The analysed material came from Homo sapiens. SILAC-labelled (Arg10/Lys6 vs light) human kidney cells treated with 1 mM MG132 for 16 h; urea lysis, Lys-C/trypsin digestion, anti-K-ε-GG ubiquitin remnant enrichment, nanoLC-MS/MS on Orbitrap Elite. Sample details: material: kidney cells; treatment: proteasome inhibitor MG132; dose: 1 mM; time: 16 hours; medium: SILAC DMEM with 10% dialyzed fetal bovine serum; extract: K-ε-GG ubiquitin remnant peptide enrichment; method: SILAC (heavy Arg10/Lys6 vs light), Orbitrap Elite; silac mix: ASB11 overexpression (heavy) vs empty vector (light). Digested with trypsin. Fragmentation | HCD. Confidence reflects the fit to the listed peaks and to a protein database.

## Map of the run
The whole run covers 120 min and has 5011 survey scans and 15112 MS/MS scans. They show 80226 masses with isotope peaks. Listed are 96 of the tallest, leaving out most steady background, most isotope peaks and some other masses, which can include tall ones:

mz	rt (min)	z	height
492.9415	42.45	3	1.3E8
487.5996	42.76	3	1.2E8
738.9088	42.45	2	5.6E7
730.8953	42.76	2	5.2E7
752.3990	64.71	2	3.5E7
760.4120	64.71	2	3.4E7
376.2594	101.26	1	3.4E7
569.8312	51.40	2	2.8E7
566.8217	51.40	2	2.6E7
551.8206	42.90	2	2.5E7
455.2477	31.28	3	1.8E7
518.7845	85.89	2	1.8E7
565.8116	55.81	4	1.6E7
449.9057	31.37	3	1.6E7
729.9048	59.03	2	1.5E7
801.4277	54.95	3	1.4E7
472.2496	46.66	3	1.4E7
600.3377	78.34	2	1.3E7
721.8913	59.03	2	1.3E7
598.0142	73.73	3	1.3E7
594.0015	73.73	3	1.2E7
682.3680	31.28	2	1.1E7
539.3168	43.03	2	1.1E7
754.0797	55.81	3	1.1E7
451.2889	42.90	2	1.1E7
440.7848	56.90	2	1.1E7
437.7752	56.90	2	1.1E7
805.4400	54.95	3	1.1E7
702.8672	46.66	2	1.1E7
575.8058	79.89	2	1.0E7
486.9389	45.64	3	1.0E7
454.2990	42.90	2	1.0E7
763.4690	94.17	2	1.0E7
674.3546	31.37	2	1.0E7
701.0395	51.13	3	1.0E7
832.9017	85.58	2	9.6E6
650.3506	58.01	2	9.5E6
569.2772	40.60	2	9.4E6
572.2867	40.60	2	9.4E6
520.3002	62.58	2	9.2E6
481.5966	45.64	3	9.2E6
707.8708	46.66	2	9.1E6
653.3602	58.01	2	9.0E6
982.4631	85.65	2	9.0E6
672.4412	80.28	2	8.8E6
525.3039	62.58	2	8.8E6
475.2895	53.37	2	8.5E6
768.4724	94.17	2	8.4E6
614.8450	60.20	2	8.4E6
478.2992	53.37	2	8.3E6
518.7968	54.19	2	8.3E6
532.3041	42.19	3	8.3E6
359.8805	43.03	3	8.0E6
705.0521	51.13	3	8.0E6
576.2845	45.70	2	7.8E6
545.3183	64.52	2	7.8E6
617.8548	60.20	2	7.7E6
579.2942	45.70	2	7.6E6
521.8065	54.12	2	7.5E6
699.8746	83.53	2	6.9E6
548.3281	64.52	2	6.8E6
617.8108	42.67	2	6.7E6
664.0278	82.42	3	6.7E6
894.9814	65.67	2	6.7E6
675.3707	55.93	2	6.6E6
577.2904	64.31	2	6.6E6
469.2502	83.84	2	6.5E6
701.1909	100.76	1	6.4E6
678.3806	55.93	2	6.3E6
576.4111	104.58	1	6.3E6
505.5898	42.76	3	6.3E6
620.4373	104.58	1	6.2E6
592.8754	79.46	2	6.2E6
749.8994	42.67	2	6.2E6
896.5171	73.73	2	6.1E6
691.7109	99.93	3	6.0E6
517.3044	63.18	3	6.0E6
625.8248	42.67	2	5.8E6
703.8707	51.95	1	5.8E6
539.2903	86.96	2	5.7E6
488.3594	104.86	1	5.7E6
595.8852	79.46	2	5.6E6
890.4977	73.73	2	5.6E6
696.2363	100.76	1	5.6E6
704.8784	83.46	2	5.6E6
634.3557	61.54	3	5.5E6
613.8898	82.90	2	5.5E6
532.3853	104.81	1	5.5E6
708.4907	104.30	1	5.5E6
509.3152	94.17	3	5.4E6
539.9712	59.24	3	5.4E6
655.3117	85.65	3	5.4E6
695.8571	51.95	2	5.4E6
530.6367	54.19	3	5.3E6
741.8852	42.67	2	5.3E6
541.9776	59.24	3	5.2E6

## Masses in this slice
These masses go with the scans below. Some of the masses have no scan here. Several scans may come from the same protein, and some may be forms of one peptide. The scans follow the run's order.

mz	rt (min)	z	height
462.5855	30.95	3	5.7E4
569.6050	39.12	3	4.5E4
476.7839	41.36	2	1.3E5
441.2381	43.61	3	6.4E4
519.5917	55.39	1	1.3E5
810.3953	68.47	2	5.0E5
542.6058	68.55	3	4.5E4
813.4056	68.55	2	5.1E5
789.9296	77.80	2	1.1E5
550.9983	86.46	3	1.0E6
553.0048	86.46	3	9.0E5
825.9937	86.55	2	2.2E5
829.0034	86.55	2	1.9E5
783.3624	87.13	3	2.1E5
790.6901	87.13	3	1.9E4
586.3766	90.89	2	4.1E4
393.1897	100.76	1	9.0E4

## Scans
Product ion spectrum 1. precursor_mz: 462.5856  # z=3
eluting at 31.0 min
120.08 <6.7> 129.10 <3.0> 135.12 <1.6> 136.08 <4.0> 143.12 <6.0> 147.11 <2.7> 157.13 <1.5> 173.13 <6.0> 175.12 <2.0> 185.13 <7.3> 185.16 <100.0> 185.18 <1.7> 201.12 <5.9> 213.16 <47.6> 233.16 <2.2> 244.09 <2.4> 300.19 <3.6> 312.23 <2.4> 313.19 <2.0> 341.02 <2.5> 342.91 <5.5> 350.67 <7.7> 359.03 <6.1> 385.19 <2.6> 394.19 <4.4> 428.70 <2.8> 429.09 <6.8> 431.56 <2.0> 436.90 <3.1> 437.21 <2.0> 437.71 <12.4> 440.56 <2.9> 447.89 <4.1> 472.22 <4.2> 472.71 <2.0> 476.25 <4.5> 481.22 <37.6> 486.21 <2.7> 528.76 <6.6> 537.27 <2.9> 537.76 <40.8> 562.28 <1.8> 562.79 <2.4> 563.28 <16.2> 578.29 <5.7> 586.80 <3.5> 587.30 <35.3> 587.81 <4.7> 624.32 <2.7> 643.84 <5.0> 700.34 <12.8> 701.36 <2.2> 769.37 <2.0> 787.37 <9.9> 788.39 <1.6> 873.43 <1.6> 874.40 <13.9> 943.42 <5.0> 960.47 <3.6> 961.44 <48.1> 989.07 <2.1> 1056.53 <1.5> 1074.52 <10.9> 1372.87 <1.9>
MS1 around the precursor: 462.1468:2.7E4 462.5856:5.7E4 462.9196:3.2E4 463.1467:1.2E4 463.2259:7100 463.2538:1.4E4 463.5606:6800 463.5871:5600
Assignments: {"y1 +R(+10)": 185.13, "y2 +Q": 313.19, "y3 +Y": 476.25, "y4 +S": 563.28, "y5 +H": 700.34, "y5²⁺": 350.67, "y6 +S": 787.37, "y6²⁺": 394.19, "y7 +S": 874.40, "y7²⁺": 437.71, "y8 +S": 961.44, "y8²⁺": 481.22, "y9 +L": 1074.52, "y9²⁺": 537.76, "y10²⁺ +V": 587.30, "y11²⁺ +I": 643.84, "b2 +VI": 213.16, "b3 +V": 312.23, "y6-H2O": 769.37, "y6-H2O²⁺": 385.19, "y7-H2O²⁺": 428.70, "y8-H2O": 943.42, "y8-H2O²⁺": 472.22, "y8-NH3²⁺": 472.71, "y9-H2O²⁺": 528.76, "y10-H2O²⁺": 578.29, "a2": 185.16, "LS-CO internal": 173.13, "LS internal": 201.12, "VLS internal": 300.19, "immonium Y": 136.08, "y10²⁺ iso1": 587.81, "y6 iso1": 788.39}
Ranking:
1. VIVLSSSHSYQR(+10) (confident)
Source protein: Proteasome assembly chaperone 2 (PSMG2, Q969U7)

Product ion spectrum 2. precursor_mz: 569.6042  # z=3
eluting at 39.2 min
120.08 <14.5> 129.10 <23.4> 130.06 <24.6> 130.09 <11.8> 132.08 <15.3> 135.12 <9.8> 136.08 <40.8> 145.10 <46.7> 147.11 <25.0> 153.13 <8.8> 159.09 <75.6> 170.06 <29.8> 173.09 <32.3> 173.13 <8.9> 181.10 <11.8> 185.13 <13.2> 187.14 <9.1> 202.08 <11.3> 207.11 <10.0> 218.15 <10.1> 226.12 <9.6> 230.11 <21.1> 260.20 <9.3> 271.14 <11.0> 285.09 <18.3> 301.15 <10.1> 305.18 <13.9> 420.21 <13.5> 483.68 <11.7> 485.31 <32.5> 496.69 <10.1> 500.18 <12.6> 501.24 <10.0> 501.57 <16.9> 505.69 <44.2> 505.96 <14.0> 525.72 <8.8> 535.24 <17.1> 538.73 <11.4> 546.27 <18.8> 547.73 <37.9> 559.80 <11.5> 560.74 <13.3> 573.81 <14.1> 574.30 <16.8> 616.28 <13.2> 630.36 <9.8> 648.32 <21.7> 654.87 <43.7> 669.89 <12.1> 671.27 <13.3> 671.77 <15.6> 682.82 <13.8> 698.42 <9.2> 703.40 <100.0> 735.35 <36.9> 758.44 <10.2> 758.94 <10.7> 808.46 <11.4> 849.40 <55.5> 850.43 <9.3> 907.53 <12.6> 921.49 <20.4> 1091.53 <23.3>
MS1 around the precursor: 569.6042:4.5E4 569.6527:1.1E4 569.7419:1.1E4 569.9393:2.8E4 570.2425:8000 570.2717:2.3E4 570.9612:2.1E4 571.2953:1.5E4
Assignments: {"y1 +K": 147.11, "y2 +A": 218.15, "y3 +S": 305.18, "y4 +D": 420.21, "y5 +D": 535.24, "y6 +L": 648.32, "y7 +S": 735.35, "y8 +N": 849.40, "y9 +K(gg)": 1091.53, "y9²⁺": 546.27, "y1-H2O": 129.10, "y1-NH3": 130.09, "immonium W": 159.09}
Ranking:
1. WDGSAVK(gg)NSLDDSAK (confident)
Source protein: Signal peptidase complex subunit 2 (SPCS2, Q15005)

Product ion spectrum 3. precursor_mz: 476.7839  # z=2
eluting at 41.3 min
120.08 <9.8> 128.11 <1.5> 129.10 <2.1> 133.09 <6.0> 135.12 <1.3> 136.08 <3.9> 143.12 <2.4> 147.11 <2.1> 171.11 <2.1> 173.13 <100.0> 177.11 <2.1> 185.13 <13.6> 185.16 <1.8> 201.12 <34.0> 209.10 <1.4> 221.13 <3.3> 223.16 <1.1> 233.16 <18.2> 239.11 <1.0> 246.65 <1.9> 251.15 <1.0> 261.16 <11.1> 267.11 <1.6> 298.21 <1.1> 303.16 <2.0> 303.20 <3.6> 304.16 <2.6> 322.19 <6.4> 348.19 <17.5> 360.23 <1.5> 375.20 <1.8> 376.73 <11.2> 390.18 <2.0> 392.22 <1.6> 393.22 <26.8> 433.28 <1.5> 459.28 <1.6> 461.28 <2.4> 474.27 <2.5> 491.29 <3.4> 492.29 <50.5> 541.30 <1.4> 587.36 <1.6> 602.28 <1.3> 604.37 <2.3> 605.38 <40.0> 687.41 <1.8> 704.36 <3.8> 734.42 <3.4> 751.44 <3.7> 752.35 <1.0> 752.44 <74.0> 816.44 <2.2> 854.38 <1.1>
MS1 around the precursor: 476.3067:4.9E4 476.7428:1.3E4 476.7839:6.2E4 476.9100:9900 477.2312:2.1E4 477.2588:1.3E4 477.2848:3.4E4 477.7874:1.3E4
Assignments: {"y1 +R(+10)": 185.13, "y2 +H": 322.19, "y3 +A": 393.22, "y4 +V": 492.29, "y4²⁺": 246.65, "y5 +L": 605.38, "y6 +F": 752.44, "y6²⁺": 376.73, "b2 +SI": 201.12, "b3 +F": 348.19, "b4 +L": 461.28, "a2": 173.13, "a4": 433.28, "VA-CO internal": 143.12, "VA internal": 171.11, "AH internal": 209.10, "IF-CO internal": 233.16, "IF internal": 261.16, "FLV internal": 360.23, "immonium F": 120.08}
Ranking:
1. SIFLVAHR(+10) (confident)
Source protein: Signal peptidase complex subunit 2 (SPCS2, Q15005)

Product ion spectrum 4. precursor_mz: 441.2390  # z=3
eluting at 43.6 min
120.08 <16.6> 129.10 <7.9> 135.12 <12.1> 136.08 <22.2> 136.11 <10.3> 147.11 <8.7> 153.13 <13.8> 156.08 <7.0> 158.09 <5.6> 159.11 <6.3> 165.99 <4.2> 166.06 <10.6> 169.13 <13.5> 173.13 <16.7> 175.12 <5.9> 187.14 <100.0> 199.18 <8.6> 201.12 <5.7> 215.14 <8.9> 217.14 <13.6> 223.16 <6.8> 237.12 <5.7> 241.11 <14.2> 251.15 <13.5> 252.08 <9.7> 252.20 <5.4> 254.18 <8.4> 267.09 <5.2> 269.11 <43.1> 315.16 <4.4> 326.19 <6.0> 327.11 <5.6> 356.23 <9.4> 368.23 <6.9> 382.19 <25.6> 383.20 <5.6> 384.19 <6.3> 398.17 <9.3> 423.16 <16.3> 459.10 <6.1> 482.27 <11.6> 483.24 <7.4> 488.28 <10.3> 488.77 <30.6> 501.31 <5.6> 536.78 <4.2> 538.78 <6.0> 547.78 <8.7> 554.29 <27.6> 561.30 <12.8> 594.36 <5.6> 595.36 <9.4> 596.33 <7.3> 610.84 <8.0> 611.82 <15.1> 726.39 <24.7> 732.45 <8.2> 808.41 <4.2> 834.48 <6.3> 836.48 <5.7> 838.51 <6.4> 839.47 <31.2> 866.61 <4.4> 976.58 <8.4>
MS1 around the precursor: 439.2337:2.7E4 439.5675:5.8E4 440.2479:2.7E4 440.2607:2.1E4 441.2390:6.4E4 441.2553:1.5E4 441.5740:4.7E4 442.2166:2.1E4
Assignments: {"y1 +K(+6)": 153.13, "y2 +T": 254.18, "y3 +N": 368.23, "y4 +N": 482.27, "y5 +I": 595.36, "y6 +M": 726.39, "y7 +L": 839.47, "y8²⁺ +H": 488.77, "y8³⁺": 326.19, "y9²⁺ +M": 554.29, "y10²⁺ +I": 610.84, "b2 +TI": 215.14, "b4 +MH": 483.24, "b5 +L": 596.33, "y1-H2O": 135.12, "y1-NH3": 136.11, "a2": 187.14, "IMH internal": 382.19}
Ranking:
1. TIMHLMINNTK(+6) (confident)
Source protein: Dynamin-2 (DNM2, P50570) (or a close relative)

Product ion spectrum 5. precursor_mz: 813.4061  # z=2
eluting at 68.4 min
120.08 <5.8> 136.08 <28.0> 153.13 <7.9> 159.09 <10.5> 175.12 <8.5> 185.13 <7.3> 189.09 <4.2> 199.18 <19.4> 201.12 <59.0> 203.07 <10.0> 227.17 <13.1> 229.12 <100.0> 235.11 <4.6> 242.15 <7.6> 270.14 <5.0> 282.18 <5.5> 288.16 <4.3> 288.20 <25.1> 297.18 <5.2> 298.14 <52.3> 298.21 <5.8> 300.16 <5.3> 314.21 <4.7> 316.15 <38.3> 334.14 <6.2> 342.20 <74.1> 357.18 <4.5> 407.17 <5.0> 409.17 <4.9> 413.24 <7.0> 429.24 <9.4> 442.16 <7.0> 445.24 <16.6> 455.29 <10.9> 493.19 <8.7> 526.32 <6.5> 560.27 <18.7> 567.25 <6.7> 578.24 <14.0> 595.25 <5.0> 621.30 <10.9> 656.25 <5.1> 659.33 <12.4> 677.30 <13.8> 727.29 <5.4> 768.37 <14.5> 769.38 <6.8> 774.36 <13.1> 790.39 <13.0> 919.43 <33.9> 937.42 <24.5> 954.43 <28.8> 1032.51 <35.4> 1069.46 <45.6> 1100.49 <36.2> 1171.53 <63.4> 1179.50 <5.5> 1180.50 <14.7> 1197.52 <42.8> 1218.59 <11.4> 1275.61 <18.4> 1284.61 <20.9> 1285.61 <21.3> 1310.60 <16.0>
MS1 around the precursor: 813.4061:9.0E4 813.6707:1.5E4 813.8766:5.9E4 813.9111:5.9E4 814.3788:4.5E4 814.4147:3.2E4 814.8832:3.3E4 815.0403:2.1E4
Assignments: {"y1 +K(+6)": 153.13, "y2 +E": 282.18, "y3 +Y": 445.24, "y4 +D": 560.27, "y5 +V": 659.33, "y6 +D": 774.36, "y7 +Y": 937.42, "y8 +Y": 1100.49, "y9 +A": 1171.53, "y10 +I": 1284.61, "b2 +DL": 229.12, "b3 +L": 342.20, "b4 +I": 455.29, "b5 +A": 526.32, "a2": 201.12, "a3": 314.21, "IA internal": 185.13, "LL-CO internal": 199.18, "LL internal": 227.17, "AY internal": 235.11, "LIA internal": 298.21, "YYD internal": 442.16, "YDVD internal": 493.19, "immonium Y": 136.08, "y10 iso1": 1285.61}
Ranking:
1. DLLIAYYDVDYEK(+6) (confident)
Source protein: Protein disulfide-isomerase A3 (PDIA3, P30101)

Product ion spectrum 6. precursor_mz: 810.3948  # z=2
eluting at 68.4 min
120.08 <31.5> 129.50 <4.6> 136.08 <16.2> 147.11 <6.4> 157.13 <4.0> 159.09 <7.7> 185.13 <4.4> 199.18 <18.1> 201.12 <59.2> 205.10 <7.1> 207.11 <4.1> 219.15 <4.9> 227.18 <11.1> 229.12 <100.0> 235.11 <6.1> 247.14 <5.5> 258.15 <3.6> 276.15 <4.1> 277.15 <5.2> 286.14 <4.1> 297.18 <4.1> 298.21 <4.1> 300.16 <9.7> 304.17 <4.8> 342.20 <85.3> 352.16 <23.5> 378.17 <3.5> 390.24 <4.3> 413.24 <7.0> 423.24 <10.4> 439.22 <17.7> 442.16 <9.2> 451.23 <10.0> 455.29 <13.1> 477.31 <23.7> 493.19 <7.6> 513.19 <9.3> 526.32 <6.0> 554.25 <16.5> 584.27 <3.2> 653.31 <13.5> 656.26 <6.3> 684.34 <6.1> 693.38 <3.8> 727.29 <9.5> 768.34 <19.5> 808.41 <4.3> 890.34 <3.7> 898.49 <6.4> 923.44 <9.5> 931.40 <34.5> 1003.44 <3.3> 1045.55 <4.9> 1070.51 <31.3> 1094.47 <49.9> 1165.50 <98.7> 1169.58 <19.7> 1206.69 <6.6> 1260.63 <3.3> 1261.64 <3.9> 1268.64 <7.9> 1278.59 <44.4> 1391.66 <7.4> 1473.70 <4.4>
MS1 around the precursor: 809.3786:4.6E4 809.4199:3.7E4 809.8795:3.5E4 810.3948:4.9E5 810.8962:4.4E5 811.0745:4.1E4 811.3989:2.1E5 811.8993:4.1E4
Relative to scan 5, the neutral mass is about 6.02 Da lighter. Recurring here: scan 5's b2, b3, b4 and b5. Shifted by that mass: scan 5's y1 to 147.11, y2 to 276.15, y3 to 439.22, y4 to 554.25, y5 to 653.31.
Assignments: {"y1 +K": 147.11, "y2 +E": 276.15, "y3 +Y": 439.22, "y4 +D": 554.25, "y5 +V": 653.31, "y6 +D": 768.34, "y7 +Y": 931.40, "y8 +Y": 1094.47, "y9 +A": 1165.50, "y10 +I": 1278.59, "y11 +L": 1391.66, "b2 +DL": 229.12, "b3 +L": 342.20, "b4 +I": 455.29, "b5 +A": 526.32, "y2-H2O": 258.15, "a2": 201.12, "IA-CO internal": 157.13, "IA internal": 185.13, "LL-CO internal": 199.18, "AY-CO internal": 207.11, "LL internal": 227.18, "AY internal": 235.11, "LIA internal": 298.21, "YDV internal": 378.17, "YYD internal": 442.16, "YDVD internal": 493.19, "AYYD internal": 513.19, "immonium Y": 136.08}
Ranking:
1. DLLIAYYDVDYEK (confident)
Source protein: Protein disulfide-isomerase A3 (PDIA3, P30101)

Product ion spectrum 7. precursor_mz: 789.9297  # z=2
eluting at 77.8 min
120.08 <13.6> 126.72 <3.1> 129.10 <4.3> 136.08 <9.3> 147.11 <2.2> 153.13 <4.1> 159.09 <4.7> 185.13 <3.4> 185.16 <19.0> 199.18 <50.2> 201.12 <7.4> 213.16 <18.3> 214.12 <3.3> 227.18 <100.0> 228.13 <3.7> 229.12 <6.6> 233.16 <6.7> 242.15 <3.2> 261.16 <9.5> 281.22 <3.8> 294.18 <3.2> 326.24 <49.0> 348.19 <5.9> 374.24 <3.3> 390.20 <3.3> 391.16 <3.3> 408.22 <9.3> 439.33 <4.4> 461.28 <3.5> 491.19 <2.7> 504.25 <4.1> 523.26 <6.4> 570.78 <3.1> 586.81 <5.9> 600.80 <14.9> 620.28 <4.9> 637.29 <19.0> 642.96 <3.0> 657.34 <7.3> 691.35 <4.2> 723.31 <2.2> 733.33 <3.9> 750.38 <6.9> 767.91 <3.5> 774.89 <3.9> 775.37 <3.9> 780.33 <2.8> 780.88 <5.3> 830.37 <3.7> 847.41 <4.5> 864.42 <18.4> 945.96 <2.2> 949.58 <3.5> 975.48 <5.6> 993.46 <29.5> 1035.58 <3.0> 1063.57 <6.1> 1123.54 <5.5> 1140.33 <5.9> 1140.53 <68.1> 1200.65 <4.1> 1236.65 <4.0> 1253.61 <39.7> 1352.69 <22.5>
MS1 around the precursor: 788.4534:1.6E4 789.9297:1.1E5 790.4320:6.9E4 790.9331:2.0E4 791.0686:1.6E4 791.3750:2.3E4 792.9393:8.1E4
Assignments: {"y1 +K": 147.11, "y2 +F": 294.18, "y3 +N": 408.22, "y4 +D": 523.26, "y5 +N": 637.29, "y6 +I": 750.38, "y7 +N": 864.42, "y8 +E": 993.46, "y9 +F": 1140.53, "y10 +I": 1253.61, "y11 +V": 1352.69, "b2 +LL": 227.18, "b3 +V": 326.24, "b4 +I": 439.33, "y1-H2O": 129.10, "a2": 199.18, "LV-CO internal": 185.16, "LV internal": 213.16, "NI internal": 228.13, "IF-CO internal": 233.16, "IF internal": 261.16, "IFE internal": 390.20, "FEN internal": 391.16, "NDNF internal": 491.19, "immonium F": 120.08}
Ranking:
1. LLVIFENINDNFK (confident)
Source protein: Armadillo repeat-containing X-linked protein 3 (ARMCX3, Q9UH62)

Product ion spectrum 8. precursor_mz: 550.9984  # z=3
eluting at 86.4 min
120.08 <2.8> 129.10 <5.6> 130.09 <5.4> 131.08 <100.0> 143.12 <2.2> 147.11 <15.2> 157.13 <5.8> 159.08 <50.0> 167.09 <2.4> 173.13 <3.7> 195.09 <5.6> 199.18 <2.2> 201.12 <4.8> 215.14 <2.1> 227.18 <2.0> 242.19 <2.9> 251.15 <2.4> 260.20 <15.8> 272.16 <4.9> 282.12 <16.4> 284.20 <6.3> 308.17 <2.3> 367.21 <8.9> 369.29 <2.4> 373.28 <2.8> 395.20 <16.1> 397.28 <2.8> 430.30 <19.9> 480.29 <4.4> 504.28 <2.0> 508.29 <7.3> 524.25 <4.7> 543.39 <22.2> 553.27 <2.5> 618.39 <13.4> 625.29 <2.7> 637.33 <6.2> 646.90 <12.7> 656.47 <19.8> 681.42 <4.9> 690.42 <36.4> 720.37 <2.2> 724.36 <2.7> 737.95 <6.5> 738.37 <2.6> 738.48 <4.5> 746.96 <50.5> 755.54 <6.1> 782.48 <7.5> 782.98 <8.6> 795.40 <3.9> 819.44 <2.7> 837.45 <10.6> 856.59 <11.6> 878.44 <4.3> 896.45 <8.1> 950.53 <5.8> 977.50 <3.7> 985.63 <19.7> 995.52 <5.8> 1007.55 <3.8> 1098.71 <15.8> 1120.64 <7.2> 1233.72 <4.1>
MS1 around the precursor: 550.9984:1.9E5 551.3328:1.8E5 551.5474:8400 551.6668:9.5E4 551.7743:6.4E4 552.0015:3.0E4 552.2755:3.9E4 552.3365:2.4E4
Assignments: {"y1 +K": 147.11, "y2 +L": 260.20, "y3 +L": 373.28, "y4 +G": 430.30, "y5 +L": 543.39, "y6 +I": 656.47, "y7 +V": 755.54, "y8 +T": 856.59, "y9 +E": 985.63, "y10 +L": 1098.71, "y11²⁺ +H": 618.39, "y12²⁺ +G": 646.90, "y13²⁺ +S": 690.42, "y14²⁺ +L": 746.96, "y15²⁺ +A": 782.48, "b2 +SA": 159.08, "b3 +L": 272.16, "b6 +SGH": 553.27, "b8 +LE": 795.40, "b9 +T": 896.45, "b10 +V": 995.52, "y1-H2O": 129.10, "y1-NH3": 130.09, "y2-H2O": 242.19, "y13-H2O²⁺": 681.42, "y14-H2O²⁺": 737.95, "b9-H2O": 878.44, "b10-H2O": 977.50, "a2": 131.08, "GH-CO internal": 167.09, "LS-CO internal": 173.13, "GH internal": 195.09, "IL-CO internal": 199.18, "LS internal": 201.12, "IL internal": 227.18, "HL internal": 251.15, "SGH internal": 282.12, "ILG internal": 284.20, "GHL internal": 308.17, "LSGH internal": 395.20, "ILGL internal": 397.28, "y15²⁺ iso1": 782.98}
Ranking:
1. SALSGHLETVILGLLK (confident)
Source protein: Annexin A2 (ANXA2, P07355) (or a close relative)

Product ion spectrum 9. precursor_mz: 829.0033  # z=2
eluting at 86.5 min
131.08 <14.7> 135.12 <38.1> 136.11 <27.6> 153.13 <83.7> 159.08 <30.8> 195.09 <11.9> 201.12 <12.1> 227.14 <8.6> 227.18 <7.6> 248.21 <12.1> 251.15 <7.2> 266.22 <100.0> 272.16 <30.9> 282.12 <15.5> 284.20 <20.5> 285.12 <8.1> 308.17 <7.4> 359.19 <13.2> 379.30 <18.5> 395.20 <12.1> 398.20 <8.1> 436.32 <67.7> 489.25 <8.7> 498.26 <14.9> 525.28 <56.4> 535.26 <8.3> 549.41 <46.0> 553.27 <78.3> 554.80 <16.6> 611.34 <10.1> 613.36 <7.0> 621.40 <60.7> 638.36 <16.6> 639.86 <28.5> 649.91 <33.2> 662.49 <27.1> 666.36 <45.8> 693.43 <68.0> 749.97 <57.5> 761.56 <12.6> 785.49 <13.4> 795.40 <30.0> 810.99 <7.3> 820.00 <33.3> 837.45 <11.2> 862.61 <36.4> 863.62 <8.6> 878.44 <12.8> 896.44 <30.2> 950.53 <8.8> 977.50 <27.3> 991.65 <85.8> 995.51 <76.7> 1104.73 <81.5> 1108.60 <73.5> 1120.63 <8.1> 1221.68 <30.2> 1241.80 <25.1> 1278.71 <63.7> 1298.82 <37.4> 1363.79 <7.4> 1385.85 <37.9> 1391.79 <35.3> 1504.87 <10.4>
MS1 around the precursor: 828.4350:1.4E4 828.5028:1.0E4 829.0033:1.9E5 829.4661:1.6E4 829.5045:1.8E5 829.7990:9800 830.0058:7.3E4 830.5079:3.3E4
Relative to scan 8, the neutral mass is about 6.02 Da heavier. Shared peaks include scan 8's b2, b3, b6, b8, b9 and b10. Moved by the same mass: scan 8's y1 to 153.13, y2 to 266.22, y3 to 379.30, y4 to 436.32, y5 to 549.41.
Assignments: {"y1 +K(+6)": 153.13, "y2 +L": 266.22, "y3 +L": 379.30, "y4 +G": 436.32, "y5 +L": 549.41, "y6 +I": 662.49, "y7 +V": 761.56, "y8 +T": 862.61, "y9 +E": 991.65, "y10 +L": 1104.73, "y11 +H": 1241.80, "y11²⁺": 621.40, "y12 +G": 1298.82, "y12²⁺": 649.91, "y13 +S": 1385.85, "y13²⁺": 693.43, "y14²⁺ +L": 749.97, "y15²⁺ +A": 785.49, "b2 +SA": 159.08, "b3 +L": 272.16, "b4 +S": 359.19, "b6 +GH": 553.27, "b7 +L": 666.36, "b8 +E": 795.40, "b8²⁺": 398.20, "b9 +T": 896.44, "b10 +V": 995.51, "b10²⁺": 498.26, "b11 +I": 1108.60, "b11²⁺": 554.80, "b12 +L": 1221.68, "b12²⁺": 611.34, "b13 +G": 1278.71, "b13²⁺": 639.86, "b14 +L": 1391.79, "b15 +L": 1504.87, "y1-H2O": 135.12, "y1-NH3": 136.11, "y2-H2O": 248.21, "b6-H2O": 535.26, "b9-H2O": 878.44, "b10-H2O": 977.50, "b10-H2O²⁺": 489.25, "a2": 131.08, "a6": 525.28, "a7": 638.36, "a14": 1363.79, "parent-H2O²⁺": 820.00, "GH internal": 195.09, "LS internal": 201.12, "IL internal": 227.18, "HL internal": 251.15, "SGH internal": 282.12, "ILG internal": 284.20, "GHL internal": 308.17, "LSGH internal": 395.20, "y8 iso1": 863.62}
Ranking:
1. SALSGHLETVILGLLK(+6) (confident)
Source protein: Annexin A2 (ANXA2, P07355) (or a close relative)

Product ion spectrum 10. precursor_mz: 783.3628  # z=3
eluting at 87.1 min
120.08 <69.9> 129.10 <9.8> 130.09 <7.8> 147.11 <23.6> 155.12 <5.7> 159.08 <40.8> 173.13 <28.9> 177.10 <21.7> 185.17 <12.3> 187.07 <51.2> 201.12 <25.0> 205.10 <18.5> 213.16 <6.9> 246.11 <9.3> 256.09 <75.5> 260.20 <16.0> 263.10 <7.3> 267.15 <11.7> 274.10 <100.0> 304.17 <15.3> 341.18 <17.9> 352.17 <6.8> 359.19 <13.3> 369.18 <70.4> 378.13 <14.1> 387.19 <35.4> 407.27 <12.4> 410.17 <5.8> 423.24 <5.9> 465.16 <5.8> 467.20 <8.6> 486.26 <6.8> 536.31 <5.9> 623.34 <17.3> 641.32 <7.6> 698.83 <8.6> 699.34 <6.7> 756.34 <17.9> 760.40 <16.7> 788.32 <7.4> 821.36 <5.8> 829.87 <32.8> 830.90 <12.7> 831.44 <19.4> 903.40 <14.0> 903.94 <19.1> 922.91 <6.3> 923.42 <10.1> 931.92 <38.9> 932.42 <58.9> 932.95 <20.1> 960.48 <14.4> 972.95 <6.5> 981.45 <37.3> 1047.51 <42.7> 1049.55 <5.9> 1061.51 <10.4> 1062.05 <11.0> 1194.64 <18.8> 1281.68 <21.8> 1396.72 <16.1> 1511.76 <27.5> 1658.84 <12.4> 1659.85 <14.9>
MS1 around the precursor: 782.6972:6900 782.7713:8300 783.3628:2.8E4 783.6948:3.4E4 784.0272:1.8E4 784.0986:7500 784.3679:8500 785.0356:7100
Assignments: {"y1 +K": 147.11, "y2 +L": 260.20, "y3 +F": 407.27, "y4 +E": 536.31, "y5 +S": 623.34, "y6 +H": 760.40, "y7 +A": 831.44, "y8 +E": 960.48, "y9 +S": 1047.51, "y12²⁺ +DSF": 698.83, "y13²⁺ +D": 756.34, "y14²⁺ +F": 829.87, "y15²⁺ +F": 903.40, "y16²⁺ +G": 931.92, "y17²⁺ +V": 981.45, "b2 +DA": 187.07, "b3 +S": 274.10, "b4 +I": 387.19, "b5 +V": 486.26, "y1-H2O": 129.10, "y1-NH3": 130.09, "y14-NH3²⁺": 821.36, "y16-H2O²⁺": 922.91, "b3-H2O": 256.09, "b4-H2O": 369.18, "a2": 159.08, "a3": 246.11, "a4": 359.19, "SI-CO internal": 173.13, "GF-CO internal": 177.10, "IV-CO internal": 185.17, "SI internal": 201.12, "GF internal": 205.10, "IV internal": 213.16, "FD internal": 263.10, "VGF internal": 304.17, "GFF internal": 352.17, "FDD internal": 378.13, "FFD internal": 410.17, "FDDS internal": 465.16, "GFFD internal": 467.20, "immonium F": 120.08, "y12²⁺ iso1": 699.34, "y16-H2O²⁺ iso1": 923.42, "y16²⁺ iso1": 932.42}
Ranking:
1. DASIVGFFDDSFSEAHSEFLK (confident)
Source protein: Protein disulfide-isomerase A3 (PDIA3, P30101)

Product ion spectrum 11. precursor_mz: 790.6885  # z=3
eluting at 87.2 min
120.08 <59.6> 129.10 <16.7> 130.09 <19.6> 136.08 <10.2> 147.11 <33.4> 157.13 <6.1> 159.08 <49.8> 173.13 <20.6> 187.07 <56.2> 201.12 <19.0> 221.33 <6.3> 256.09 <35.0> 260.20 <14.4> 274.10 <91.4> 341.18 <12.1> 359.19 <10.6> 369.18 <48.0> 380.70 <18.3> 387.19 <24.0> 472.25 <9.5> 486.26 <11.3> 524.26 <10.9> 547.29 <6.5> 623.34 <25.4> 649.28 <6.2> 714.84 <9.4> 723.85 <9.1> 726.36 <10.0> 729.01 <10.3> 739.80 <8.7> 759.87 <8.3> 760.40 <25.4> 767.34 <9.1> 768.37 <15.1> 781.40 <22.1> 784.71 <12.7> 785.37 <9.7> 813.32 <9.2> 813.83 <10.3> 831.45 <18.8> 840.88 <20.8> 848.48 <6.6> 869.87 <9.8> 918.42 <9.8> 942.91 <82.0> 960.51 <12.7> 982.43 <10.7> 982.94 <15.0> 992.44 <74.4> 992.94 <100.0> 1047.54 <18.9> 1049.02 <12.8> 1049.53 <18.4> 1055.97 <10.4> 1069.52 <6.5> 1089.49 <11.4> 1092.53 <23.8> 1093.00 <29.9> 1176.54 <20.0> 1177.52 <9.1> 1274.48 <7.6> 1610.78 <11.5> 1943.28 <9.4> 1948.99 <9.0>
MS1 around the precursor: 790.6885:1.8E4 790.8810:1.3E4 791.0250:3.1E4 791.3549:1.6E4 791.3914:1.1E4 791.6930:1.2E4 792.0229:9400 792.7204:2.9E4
Compared with scan 10, the neutral mass is about 21.98 Da heavier. Shared peaks include scan 10's b3, b4, b5, y1, y2, y5, y6 and y7. Shifted by that mass, divided by the ion's charge: scan 10's y16²⁺ to 942.91, y17²⁺ to 992.44.
Assignments: {"y1 +K": 147.11, "y2 +L": 260.20, "y5 +SEF": 623.34, "y6 +H": 760.40, "y6²⁺": 380.70, "y7 +A": 831.45, "y8 +E": 960.51, "y9 +S": 1047.54, "y9²⁺": 524.26, "y13²⁺": 767.34, "y14²⁺ +F": 840.88, "y16²⁺ +GF": 942.91, "y17²⁺ +V": 992.44, "y18²⁺ +I": 1049.02, "y19²⁺ +S": 1092.53, "b2 +DA": 187.07, "b3 +S": 274.10, "b4 +I": 387.19, "b5 +V": 486.26, "b10": 1089.49, "b18²⁺": 982.43, "b19²⁺ +F": 1055.97, "y1-H2O": 129.10, "y1-NH3": 130.09, "y8-NH3²⁺": 472.25, "y10-H2O": 1176.54, "y10-NH3": 1177.52, "b3-H2O": 256.09, "b4-H2O": 369.18, "a2": 159.08, "a4": 359.19, "parent-H2O³⁺": 784.71, "SI-CO internal": 173.13, "SI internal": 201.12, "immonium F": 120.08, "b18²⁺ iso1": 982.94, "y17²⁺ iso1": 992.94, "y18²⁺ iso1": 1049.53}
Ranking:
1. DASIVGFFDDSFSEAHSEFLK and a sodium ion in place of a proton (+21.982 Da), position not fixed by the fragments (fairly confident)
Source protein: Protein disulfide-isomerase A3 (PDIA3, P30101)

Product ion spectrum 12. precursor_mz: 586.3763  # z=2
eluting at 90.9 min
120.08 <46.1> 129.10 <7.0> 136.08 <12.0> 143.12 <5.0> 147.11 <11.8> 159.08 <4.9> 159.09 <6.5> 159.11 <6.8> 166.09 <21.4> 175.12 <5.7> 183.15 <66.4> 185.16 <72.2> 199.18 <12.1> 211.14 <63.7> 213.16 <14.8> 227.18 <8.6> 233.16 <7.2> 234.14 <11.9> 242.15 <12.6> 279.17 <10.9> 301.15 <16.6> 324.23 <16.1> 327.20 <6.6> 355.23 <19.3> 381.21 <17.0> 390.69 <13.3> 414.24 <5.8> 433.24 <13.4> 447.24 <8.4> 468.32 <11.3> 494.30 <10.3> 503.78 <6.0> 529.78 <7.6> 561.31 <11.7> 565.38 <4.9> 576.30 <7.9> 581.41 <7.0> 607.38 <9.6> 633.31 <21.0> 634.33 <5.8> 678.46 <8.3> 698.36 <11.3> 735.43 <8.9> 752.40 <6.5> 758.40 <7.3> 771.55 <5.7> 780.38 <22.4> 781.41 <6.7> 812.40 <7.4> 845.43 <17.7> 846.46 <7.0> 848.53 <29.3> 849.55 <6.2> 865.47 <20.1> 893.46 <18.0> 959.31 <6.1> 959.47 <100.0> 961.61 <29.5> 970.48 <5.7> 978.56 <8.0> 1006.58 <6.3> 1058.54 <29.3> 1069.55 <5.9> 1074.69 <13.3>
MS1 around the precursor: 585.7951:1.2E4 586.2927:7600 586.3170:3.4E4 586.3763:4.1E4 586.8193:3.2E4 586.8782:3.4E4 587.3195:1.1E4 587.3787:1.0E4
Assignments: {"y1 +K": 147.11, "y2 +S": 234.14, "y3 +F": 381.21, "y4 +I": 494.30, "y5 +L": 607.38, "y6 +Q": 735.43, "y7 +L": 848.53, "y8 +I": 961.61, "y9 +L": 1074.69, "b2 +PL": 211.14, "b3 +I": 324.23, "b5 +LQ": 565.38, "b6 +L": 678.46, "y1-H2O": 129.10, "a2": 183.15, "ILQ internal": 355.23, "LILQ internal": 468.32, "immonium F": 120.08}
Ranking:
1. PLILQLIFSK (confident)
Source protein: Dynamin-2 (DNM2, P50570)

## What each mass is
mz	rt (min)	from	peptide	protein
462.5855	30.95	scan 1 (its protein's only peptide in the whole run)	VIVLSSSHSYQR(+10)	PSMG2 (rests on one peptide)
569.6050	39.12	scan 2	WDGSAVK(gg)NSLDDSAK	SPCS2
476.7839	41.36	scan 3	SIFLVAHR(+10)	SPCS2
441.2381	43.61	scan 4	TIMHLMINNTK(+6)	DNM2 (or a close relative)
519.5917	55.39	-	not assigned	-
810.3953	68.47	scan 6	DLLIAYYDVDYEK	PDIA3
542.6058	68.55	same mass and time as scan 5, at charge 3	DLLIAYYDVDYEK(+6)	PDIA3
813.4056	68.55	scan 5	DLLIAYYDVDYEK(+6)	PDIA3
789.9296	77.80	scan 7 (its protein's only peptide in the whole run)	LLVIFENINDNFK	ARMCX3 (rests on one peptide)
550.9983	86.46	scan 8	SALSGHLETVILGLLK	ANXA2 (or a close relative)
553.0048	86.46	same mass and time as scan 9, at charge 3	SALSGHLETVILGLLK(+6)	ANXA2 (or a close relative)
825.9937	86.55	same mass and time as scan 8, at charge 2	SALSGHLETVILGLLK	ANXA2 (or a close relative)
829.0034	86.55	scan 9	SALSGHLETVILGLLK(+6)	ANXA2 (or a close relative)
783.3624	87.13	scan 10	DASIVGFFDDSFSEAHSEFLK	PDIA3
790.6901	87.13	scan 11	DASIVGFFDDSFSEAHSEFLK plus a sodium ion in place of a proton (+21.982 Da), site not determined	PDIA3
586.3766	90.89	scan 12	PLILQLIFSK	DNM2
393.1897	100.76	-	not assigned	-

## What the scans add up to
- Scans 2 and 3: 2 peptides of Signal peptidase complex subunit 2 (SPCS2, Q15005). These scans cover residues 51-65 and 138-145 of its 226 residues.
- Scans 4 and 12: 2 peptides of Dynamin-2 (DNM2, P50570). These scans cover residues 68-77 and 678-688 of its 870 residues. 1 of the peptides could also come from a close relative.
- Scans 5, 6, 10 and 11: 2 peptides of Protein disulfide-isomerase A3 (PDIA3, P30101). These scans cover residues 153-173 and 259-271 of its 505 residues.